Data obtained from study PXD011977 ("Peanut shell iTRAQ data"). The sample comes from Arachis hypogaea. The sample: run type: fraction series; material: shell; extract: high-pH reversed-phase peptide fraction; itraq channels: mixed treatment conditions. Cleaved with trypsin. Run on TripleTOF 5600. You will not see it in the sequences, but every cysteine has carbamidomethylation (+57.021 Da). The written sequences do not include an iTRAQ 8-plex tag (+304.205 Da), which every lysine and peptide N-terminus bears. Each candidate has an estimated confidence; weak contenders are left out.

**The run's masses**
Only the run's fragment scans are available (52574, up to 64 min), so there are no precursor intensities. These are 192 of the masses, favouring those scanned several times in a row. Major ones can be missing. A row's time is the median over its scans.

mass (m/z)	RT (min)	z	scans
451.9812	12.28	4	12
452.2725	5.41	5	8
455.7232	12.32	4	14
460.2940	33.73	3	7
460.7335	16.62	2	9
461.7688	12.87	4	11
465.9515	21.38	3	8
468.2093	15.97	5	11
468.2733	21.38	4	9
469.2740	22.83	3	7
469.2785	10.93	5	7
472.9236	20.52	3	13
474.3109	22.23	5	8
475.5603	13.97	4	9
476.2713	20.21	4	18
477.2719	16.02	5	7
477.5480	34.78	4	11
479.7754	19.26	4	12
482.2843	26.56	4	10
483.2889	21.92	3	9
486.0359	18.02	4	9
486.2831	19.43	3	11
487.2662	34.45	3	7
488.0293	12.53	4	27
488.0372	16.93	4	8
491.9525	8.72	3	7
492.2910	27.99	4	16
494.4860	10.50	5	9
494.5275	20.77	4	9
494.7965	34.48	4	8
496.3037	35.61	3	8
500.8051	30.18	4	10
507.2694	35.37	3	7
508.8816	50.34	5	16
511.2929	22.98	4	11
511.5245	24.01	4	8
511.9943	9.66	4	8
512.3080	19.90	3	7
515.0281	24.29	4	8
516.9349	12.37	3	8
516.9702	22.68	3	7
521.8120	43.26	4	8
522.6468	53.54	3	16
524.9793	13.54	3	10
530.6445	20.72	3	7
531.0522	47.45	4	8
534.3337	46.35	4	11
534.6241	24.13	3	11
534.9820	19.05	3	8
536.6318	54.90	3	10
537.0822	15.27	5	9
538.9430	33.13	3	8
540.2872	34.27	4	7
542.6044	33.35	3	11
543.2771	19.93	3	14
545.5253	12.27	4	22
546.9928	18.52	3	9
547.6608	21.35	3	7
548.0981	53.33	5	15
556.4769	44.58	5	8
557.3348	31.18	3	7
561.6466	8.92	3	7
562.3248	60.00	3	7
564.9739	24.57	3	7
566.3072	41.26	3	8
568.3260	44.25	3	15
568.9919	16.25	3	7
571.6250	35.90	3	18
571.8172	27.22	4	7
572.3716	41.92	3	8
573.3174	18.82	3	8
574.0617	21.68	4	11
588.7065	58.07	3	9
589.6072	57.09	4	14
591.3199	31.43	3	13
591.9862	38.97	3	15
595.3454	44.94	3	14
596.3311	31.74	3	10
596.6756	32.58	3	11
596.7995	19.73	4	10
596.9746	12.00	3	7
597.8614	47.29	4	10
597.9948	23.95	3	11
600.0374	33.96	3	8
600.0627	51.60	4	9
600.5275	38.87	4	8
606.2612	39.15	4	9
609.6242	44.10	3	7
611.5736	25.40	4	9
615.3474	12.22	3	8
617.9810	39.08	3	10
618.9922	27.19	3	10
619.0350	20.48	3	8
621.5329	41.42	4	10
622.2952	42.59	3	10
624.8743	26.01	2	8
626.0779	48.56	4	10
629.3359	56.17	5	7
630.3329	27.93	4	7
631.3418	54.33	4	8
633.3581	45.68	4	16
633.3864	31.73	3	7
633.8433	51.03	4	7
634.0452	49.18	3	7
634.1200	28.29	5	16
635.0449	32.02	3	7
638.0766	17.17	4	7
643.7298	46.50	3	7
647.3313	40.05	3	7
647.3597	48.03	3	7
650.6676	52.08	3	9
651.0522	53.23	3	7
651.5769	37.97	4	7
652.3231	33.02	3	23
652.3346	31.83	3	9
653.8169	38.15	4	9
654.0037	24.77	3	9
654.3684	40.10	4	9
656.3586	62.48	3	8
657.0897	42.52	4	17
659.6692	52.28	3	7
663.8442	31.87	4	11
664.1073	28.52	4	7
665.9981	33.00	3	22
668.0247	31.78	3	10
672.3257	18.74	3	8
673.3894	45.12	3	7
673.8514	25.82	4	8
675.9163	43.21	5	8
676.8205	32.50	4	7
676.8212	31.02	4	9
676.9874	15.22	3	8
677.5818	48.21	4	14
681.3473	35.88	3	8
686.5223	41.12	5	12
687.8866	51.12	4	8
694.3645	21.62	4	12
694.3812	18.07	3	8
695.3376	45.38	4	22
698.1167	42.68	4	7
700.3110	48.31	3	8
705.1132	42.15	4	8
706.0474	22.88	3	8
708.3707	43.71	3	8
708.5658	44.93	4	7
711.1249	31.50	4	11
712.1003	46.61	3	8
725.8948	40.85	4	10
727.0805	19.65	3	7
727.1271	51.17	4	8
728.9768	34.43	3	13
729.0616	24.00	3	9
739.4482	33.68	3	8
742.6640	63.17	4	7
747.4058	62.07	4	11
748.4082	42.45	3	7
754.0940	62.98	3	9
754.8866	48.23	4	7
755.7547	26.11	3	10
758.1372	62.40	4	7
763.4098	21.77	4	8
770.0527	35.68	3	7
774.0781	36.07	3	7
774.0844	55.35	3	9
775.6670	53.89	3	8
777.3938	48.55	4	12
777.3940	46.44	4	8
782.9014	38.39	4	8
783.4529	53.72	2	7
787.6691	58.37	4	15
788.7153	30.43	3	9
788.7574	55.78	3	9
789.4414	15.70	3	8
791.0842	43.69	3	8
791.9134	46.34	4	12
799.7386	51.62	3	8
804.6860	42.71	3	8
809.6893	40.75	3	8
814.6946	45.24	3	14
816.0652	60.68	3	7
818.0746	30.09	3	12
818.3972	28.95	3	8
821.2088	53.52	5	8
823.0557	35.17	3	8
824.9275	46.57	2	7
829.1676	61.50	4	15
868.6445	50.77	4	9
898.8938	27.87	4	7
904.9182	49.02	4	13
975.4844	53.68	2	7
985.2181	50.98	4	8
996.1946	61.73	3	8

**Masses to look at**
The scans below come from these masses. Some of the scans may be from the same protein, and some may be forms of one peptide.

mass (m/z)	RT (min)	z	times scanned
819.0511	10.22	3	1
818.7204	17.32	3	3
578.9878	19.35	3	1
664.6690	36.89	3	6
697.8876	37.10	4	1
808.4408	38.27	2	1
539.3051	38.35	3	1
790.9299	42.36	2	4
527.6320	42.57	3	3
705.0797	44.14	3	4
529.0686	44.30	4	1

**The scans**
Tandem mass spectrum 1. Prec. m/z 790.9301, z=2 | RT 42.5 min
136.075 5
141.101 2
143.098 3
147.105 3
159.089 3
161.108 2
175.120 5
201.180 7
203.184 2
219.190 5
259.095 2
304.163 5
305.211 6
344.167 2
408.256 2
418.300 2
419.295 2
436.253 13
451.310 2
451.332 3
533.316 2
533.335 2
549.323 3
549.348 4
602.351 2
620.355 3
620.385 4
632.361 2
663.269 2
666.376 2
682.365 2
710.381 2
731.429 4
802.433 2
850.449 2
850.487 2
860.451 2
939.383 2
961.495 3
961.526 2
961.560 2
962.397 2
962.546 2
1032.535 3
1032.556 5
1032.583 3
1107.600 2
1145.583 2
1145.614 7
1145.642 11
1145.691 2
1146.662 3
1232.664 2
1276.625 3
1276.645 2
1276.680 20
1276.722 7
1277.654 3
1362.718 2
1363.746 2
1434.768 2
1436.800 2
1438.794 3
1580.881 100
Fragment ions: 159.089: imm W | 175.120: y1 | 344.167: y2-NH3 | 408.256: a1 | 436.253: b1 | 549.348: b2 | 620.385: b3 | 632.361: y5 | 731.429: y6 | 850.449: b5 | 860.451: y7 | 961.495: y8 | 1032.556: y9 | 1032.583: b7-H2O | 1107.600: b8 | 1145.642: y10 | 1580.881: precursor
ID: MLATEVTGLWR (secure, 99%)

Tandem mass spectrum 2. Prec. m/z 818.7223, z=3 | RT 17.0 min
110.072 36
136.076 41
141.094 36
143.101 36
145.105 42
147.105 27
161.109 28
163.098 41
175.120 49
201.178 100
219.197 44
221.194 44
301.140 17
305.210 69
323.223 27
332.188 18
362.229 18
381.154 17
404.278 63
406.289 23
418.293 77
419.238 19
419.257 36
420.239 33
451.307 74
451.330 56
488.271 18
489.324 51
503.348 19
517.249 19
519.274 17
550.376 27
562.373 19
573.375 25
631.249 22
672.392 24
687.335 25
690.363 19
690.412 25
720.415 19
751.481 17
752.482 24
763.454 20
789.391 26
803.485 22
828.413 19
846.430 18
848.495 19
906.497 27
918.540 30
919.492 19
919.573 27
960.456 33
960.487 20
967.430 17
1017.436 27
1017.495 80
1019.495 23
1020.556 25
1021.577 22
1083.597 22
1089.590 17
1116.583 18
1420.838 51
Fragment ions: 175.120: y1 | 418.293: b1 | 419.238: y3 | 489.324: b2 | 517.249: y4-NH3 | 672.392: b5-H2O | 690.412: b5 | 789.391: y7 | 828.413: y8-H2O | 846.430: y8 | 848.495: b7 | 960.456: y10 | 1017.495: y11
ID: LAGGSTGGN(deam)SSGSVGGGGGPTN(deam)MLR (uncertain, 40%); else LAGGSTGGNSSGSVGGGGGPTN(deam)MLR selected as M+1 (outside chance, 35%)
Deamidation and a 13C precursor both add about 1 Da.

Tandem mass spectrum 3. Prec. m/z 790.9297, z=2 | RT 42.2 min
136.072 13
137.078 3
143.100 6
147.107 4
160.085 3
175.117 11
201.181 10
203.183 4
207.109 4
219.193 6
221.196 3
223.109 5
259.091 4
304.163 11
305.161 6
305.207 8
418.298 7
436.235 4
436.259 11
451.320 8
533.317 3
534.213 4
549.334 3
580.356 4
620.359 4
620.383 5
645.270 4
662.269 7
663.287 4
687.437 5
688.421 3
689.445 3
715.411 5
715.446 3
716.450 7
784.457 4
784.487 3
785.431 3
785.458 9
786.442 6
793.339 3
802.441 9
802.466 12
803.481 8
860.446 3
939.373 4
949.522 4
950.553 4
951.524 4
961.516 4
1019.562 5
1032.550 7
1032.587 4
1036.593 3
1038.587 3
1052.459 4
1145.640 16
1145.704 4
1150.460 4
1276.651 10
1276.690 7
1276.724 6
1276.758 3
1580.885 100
Same precursor as scan 1 and at about the same time. The peaks in common include that scan's b1, b2, b3, y1, y7, y8, y9 and y10.
Fragment ions: 175.117: y1 | 436.259: b1 | 549.334: b2 | 620.383: b3 | 860.446: y7 | 949.522: b6 | 961.516: y8 | 1032.550: y9 | 1032.587: b7-H2O | 1145.640: y10 | 1580.885: precursor
ID: MLATEVTGLWR (probable, 90%)

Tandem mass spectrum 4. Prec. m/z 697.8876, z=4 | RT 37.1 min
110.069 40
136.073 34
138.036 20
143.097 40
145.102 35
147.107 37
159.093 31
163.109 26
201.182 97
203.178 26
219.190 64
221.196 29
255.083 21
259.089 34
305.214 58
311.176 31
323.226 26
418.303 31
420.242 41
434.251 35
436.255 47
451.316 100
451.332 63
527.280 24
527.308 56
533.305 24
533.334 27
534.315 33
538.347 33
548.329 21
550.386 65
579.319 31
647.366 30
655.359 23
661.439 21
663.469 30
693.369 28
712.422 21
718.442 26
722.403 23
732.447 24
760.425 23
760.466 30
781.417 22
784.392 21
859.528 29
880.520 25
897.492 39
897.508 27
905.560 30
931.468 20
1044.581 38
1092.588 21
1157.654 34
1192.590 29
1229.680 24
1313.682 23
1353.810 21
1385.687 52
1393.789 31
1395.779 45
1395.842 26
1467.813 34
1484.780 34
Fragment ions: 110.069: imm H | 305.214: intact tag | 436.255: b1 | 451.316: y1 | 533.305: b2 | 550.386: y2 | 579.319: b7++ | 663.469: y3 | 722.403: PNIHFL internal | 760.425: b4 | 897.492: b5 | 905.560: y6 | 1044.581: b6 | 1157.654: b7 | 1467.813: b10
ID: MPNIHFLPVNISNTGGQIVK selected as M+1 (uncertain, 45%); else MPNIHFLPVNISN(deam)TGGQIVK (uncertain, 40%); else MPNIHFLPVN(deam)ISNTGGQIVK (outside chance, 10%)
Deamidation and a 13C precursor both add about 1 Da.

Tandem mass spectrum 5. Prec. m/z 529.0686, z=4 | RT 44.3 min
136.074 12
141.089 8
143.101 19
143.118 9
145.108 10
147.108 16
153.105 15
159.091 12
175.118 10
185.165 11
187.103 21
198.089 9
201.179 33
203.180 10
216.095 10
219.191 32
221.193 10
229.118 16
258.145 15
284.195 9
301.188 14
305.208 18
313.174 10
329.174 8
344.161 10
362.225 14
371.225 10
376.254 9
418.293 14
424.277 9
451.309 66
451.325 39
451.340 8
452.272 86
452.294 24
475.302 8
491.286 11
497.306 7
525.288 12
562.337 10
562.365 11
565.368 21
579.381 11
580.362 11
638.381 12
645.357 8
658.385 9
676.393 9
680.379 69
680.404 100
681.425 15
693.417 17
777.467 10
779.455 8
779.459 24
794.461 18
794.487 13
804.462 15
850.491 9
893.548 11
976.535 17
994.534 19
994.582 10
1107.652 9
Fragment ions: 258.145: VAS internal | 284.195: GII internal | 451.325: y1 | 452.272: b1 | 565.368: b2 | 579.381: y2 | 580.362: y8-NH3++ | 676.393: y3-NH3 | 680.404: b3 | 693.417: y3 | 779.459: b4 | 794.461: y4 | 850.491: b5 | 893.548: y5 | 976.535: b7-H2O | 994.534: b7 | 1107.652: b8
ID: FLDVASGIIVTNQK (secure, 99%)

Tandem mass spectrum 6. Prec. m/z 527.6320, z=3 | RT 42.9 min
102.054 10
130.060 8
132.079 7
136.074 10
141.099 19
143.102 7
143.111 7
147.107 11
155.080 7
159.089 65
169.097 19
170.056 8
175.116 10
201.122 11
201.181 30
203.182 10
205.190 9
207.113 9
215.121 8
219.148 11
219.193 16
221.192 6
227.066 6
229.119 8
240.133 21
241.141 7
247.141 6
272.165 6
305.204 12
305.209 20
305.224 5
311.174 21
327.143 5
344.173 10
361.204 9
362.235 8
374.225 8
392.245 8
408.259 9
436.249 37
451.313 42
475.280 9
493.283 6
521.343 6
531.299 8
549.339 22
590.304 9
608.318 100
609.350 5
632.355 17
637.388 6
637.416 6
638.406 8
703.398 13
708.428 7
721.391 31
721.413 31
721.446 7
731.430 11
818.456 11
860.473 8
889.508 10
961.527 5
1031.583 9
The same neutral mass as scan 1, at another charge and at about the same time. Shared peaks include that scan's b1, b2, y1, y5 and y6.
Fragment ions: 102.054: imm E | 159.089: imm W | 175.116: y1 | 344.173: y2-NH3 | 361.204: y2 | 408.259: a1 | 436.249: b1 | 521.343: a2 | 531.299: y4 | 549.339: b2 | 632.355: y5 | 703.398: b4-H2O | 721.413: b4 | 731.430: y6 | 860.473: y7 | 961.527: y8
ID: MLATEVTGLWR (secure, 99%)

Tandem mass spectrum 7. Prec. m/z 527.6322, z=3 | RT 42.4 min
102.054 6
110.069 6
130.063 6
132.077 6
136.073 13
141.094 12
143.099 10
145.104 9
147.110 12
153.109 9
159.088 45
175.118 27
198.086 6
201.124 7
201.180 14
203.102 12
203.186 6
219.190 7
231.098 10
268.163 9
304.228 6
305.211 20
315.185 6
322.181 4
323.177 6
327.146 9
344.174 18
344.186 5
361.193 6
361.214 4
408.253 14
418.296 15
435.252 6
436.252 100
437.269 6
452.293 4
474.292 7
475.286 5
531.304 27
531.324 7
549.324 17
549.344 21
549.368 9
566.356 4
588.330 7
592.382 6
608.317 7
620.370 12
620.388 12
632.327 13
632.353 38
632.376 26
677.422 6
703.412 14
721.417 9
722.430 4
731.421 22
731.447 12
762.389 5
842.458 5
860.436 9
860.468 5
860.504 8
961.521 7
The same precursor as scan 6 and at about the same time. The peaks in common include scan 6's b2, b4, y1, y4, y5, y6, y7 and y8.
Fragment ions: 102.054: imm E | 175.118: y1 | 201.124: VT internal | 203.102: TE-CO internal | 231.098: TE internal | 305.211: intact tag | 344.174: y2-NH3 | 361.193: y2 | 408.253: a1 | 436.252: b1 | 474.292: y3 | 531.304: y4 | 531.324: b2-H2O | 549.344: b2 | 592.382: a3 | 620.370: b3 | 632.353: y5 | 703.412: b4-H2O | 721.417: b4 | 731.421: y6 | 842.458: y7-H2O | 860.468: y7 | 961.521: y8
ID: MLATEVTGLWR (secure, 99%)

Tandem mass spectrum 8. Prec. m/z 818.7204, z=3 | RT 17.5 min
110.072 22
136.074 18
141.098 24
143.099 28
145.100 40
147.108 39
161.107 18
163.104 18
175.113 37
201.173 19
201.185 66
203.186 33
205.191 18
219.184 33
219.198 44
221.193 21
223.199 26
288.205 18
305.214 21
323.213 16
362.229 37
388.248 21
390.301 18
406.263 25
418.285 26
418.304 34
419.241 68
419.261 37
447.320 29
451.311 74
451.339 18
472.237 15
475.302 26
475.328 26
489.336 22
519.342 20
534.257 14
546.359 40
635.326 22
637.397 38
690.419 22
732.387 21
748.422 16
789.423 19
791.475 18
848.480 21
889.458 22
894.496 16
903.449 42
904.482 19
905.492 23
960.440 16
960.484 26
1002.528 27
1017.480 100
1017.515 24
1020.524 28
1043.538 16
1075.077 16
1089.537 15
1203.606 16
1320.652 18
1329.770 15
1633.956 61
Fragment ions: 288.205: y2 | 305.214: intact tag | 390.301: a1 | 418.304: b1 | 419.241: y3 | 489.336: b2 | 546.359: b3 | 635.326: y5 | 690.419: b5 | 848.480: b7 | 903.449: y9 | 905.492: b8 | 960.440: y10 | 1002.528: b9-H2O | 1017.480: y11 | 1020.524: b9 | 1089.537: b10-H2O | 1320.652: b13-H2O
ID: LAGGSTGGN(deam)SSGSVGGGGGPTN(deam)MLR (probable, 95%)

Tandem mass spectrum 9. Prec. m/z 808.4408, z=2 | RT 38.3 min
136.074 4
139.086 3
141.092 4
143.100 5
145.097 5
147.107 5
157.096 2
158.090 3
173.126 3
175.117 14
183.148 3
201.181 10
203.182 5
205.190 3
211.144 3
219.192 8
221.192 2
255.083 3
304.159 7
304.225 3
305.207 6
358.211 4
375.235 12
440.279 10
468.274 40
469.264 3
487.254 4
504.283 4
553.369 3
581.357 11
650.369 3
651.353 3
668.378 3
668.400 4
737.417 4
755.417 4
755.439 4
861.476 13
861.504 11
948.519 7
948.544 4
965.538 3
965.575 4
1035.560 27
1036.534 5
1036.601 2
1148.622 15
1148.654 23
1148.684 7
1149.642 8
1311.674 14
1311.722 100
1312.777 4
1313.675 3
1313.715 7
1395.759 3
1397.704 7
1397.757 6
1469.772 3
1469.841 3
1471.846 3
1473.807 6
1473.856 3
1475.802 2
Fragment ions: 136.074: imm Y | 158.090: y1-NH3 | 175.117: y1 | 358.211: y3-NH3 | 375.235: y3 | 440.279: a1 | 468.274: b1 | 487.254: y4-NH3 | 504.283: y4 | 553.369: a2 | 581.357: b2 | 650.369: b3-H2O | 651.353: y5 | 668.400: b3 | 737.417: b4-H2O | 755.417: b4 | 861.476: y7 | 948.519: y8 | 965.575: b6 | 1035.560: y9 | 1148.622: y10
ID: YLSSPLFESIR (secure, 99%)

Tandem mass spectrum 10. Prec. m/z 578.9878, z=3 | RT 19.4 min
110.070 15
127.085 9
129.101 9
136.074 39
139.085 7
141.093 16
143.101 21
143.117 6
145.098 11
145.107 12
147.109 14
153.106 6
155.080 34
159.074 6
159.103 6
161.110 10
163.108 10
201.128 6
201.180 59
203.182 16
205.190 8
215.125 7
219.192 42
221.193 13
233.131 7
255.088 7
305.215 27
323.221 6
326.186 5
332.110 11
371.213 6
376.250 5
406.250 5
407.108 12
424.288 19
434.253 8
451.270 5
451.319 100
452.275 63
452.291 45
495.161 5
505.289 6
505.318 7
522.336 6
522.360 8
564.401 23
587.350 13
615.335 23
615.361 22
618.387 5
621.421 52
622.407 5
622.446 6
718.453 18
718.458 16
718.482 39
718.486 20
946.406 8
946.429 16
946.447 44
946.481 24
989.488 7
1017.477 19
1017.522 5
Fragment ions: 136.074: imm Y | 332.110: TDD internal | 424.288: a1 | 451.319: y1 | 452.275: b1 | 564.401: y2 | 587.350: a2 | 615.335: b2 | 621.421: y3 | 718.482: y4 | 946.447: b5 | 989.488: a6 | 1017.477: b6
ID: FYTDDAPGLK (secure, 99%)

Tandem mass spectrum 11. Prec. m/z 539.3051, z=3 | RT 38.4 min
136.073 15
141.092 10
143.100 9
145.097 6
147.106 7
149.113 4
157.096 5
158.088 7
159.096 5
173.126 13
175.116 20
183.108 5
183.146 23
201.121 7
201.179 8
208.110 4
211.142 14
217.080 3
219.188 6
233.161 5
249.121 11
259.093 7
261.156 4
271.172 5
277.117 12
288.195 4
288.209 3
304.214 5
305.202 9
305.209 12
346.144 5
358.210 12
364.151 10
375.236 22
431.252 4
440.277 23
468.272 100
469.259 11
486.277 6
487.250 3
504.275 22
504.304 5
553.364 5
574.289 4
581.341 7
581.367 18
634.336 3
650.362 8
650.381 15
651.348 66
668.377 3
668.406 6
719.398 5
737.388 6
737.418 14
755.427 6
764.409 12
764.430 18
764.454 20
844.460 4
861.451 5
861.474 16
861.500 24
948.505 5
Same neutral mass as scan 9, in a different charge state and at about the same time. The peaks in common include that scan's b2, b4, y1, y3, y4, y5, y7 and y8.
Fragment ions: 136.073: imm Y | 175.116: y1 | 217.080: ES internal | 271.172: y2-NH3 | 277.117: FE internal | 288.209: y2 | 358.210: y3-NH3 | 364.151: FES internal | 375.236: y3 | 431.252: y7++ | 440.277: a1 | 468.272: b1 | 487.250: y4-NH3 | 504.275: y4 | 553.364: a2 | 574.289: PLFES internal | 581.367: b2 | 650.381: b3-H2O | 651.348: y5 | 737.418: b4-H2O | 755.427: b4 | 764.430: y6 | 844.460: y7-NH3 | 861.474: y7 | 948.505: y8
ID: YLSSPLFESIR (secure, 99%)

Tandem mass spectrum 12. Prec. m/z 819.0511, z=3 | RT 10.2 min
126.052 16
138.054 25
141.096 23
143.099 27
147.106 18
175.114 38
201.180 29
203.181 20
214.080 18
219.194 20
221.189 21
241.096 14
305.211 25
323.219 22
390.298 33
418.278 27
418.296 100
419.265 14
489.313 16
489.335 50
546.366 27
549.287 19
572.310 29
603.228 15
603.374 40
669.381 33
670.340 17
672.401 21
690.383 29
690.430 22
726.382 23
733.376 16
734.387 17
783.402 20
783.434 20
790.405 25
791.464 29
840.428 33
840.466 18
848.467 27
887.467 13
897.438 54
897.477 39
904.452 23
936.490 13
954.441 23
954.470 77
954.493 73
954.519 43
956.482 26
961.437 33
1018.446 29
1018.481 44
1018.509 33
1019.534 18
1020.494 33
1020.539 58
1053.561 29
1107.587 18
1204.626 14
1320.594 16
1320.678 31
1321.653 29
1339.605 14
Fragment ions: 390.298: a1 | 418.296: b1 | 489.335: b2 | 546.366: b3 | 549.287: y4 | 603.374: b4 | 672.401: b5-H2O | 733.376: y6 | 790.405: y7 | 791.464: b6 | 848.467: b7 | 904.452: y9 | 961.437: y10 | 1018.481: y11 | 1020.539: b9
ID: LAGGSTGGN(deam)SSGSVGGGGGPSNM(ox)LR (favoured, 75%); else LAGGSTGGNSSGSVGGGGGPSNM(ox)LR selected as M+1 (outside chance, 10%)
Deamidation and a 13C precursor both add about 1 Da.

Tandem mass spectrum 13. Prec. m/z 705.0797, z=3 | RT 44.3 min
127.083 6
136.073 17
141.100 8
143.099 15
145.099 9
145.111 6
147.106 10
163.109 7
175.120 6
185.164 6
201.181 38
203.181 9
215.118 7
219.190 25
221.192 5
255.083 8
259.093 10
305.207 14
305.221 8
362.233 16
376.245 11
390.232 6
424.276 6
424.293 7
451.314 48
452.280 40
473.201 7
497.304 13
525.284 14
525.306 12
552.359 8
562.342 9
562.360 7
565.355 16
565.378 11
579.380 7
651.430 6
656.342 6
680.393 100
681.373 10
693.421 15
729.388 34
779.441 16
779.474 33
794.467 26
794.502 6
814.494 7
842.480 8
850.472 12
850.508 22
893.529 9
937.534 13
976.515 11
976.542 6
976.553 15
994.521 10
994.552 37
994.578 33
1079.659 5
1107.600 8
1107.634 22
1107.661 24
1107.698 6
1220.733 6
The same neutral mass as scan 5, in a different charge state and at about the same time. Shared peaks include that scan's b5, b7, b8, y1, y2, y3, y4 and y5.
Fragment ions: 424.293: a1 | 451.314: y1 | 452.280: b1 | 562.342: y2-NH3 | 565.355: b2 | 579.380: y2 | 680.393: b3 | 693.421: y3 | 779.474: b4 | 794.467: y4 | 850.508: b5 | 893.529: y5 | 937.534: b6 | 976.542: b7-H2O | 994.552: b7 | 1107.634: b8 | 1220.733: b9
ID: FLDVASGIIVTNQK (secure, 99%)

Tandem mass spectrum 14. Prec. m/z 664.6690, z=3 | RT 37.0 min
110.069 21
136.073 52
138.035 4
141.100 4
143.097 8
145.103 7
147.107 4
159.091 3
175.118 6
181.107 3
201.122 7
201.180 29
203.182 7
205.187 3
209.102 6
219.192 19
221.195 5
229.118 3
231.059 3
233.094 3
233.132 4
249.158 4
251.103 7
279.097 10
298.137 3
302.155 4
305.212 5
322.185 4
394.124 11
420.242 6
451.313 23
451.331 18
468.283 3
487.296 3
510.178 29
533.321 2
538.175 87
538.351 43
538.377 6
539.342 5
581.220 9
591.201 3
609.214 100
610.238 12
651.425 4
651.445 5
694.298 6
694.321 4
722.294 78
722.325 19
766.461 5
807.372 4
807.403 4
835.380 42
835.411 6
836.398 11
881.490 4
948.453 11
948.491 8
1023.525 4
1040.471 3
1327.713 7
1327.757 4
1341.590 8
Fragment ions: no assignments
ID: unknown

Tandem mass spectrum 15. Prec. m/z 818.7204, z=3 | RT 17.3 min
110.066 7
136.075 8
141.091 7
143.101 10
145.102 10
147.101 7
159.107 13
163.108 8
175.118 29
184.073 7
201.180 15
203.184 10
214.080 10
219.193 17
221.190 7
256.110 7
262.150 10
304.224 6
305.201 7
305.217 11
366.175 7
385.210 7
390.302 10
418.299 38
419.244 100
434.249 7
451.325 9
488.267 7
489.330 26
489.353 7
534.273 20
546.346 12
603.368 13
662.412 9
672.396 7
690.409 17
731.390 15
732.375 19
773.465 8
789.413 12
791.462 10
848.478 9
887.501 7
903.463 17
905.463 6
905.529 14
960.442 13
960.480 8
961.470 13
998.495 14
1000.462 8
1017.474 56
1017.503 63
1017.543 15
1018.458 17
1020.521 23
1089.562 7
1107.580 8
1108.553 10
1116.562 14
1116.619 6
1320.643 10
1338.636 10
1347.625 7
Fragment ions: 175.118: y1 | 390.302: a1 | 418.299: b1 | 489.330: b2 | 546.346: b3 | 603.368: b4 | 662.412: a5 | 672.396: b5-H2O | 690.409: b5 | 791.462: b6 | 848.478: b7 | 887.501: b8-H2O | 961.470: y10 | 1000.462: y11-H2O | 1018.458: y11 | 1089.562: b10-NH3 | 1320.643: b13-NH3
ID: LAGGSTGGNSSGSVGGGGGPSNM(ox)LR (probable, 90%)

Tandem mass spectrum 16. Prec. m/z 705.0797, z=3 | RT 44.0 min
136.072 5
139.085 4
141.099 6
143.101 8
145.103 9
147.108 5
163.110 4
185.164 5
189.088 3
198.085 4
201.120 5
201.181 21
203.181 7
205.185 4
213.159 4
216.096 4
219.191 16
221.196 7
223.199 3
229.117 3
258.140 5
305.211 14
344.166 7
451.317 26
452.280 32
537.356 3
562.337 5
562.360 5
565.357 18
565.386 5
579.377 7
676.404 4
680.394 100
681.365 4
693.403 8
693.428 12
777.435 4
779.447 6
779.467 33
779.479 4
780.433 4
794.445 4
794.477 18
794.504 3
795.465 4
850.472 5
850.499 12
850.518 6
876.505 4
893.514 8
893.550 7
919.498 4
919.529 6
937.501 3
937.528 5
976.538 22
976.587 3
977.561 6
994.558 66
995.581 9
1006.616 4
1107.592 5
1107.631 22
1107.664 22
Same precursor as scan 13 and at about the same time. Shared peaks include scan 13's b6, b7, b8, y1, y2, y3, y4 and y5.
Fragment ions: 185.164: IV-CO internal | 198.085: TN-H2O internal | 213.159: IV internal | 216.096: TN internal | 229.117: LD internal | 305.211: intact tag | 451.317: y1 | 452.280: b1 | 562.360: y2-NH3 | 565.357: b2 | 579.377: y2 | 676.404: y3-NH3 | 680.394: b3 | 693.428: y3 | 777.435: y4-NH3 | 779.467: b4 | 794.477: y4 | 850.499: b5 | 876.505: y5-NH3 | 893.550: y5 | 919.529: b6-H2O | 937.528: b6 | 976.538: b7-H2O | 994.558: b7 | 1006.616: y6 | 1107.631: b8
ID: FLDVASGIIVTNQK (secure, 99%)

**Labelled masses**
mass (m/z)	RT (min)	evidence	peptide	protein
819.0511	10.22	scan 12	LAGGSTGGN(deam)SSGSVGGGGGPSNM(ox)LR (uncertain)	MLO
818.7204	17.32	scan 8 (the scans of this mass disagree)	LAGGSTGGN(deam)SSGSVGGGGGPTN(deam)MLR	a variant or close relative of MLO
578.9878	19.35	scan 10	FYTDDAPGLK	MLO
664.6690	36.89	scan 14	not assigned	-
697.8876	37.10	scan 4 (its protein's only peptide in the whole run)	MPNIHFLPVNISNTGGQIVK selected as M+1 (uncertain)	Uricase (A0A445EB85) (rests on one peptide)
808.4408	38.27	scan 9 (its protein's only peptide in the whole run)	YLSSPLFESIR	Tryptophan synthase beta chain-like PALP domain-containing protein (A0A445BJV5) (rests on one peptide)
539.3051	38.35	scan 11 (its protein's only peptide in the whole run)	YLSSPLFESIR	Tryptophan synthase beta chain-like PALP domain-containing protein (A0A445BJV5) (rests on one peptide)
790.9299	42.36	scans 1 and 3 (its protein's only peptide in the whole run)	MLATEVTGLWR	Uricase (A0A445EB85) (rests on one peptide)
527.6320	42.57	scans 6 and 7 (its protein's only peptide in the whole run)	MLATEVTGLWR	Uricase (A0A445EB85) (rests on one peptide)
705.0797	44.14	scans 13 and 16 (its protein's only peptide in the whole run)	FLDVASGIIVTNQK	3'(2'),5'-bisphosphate nucleotidase (A0A444ZSZ3) (rests on one peptide)
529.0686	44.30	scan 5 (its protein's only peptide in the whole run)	FLDVASGIIVTNQK	3'(2'),5'-bisphosphate nucleotidase (A0A444ZSZ3) (rests on one peptide)

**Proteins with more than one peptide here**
- Scans 1, 3, 4, 6 and 7: 2 peptides of Uricase (Ahy_A02g006963, A0A445EB85). These scans cover residues 214-224 and 293-312 of its 339 residues.
- Scans 8, 10, 12 and 15: 3 peptides of MLO-like protein (MLO, A0A444Y7V0) or of its close relatives. Scan 2 may belong here too.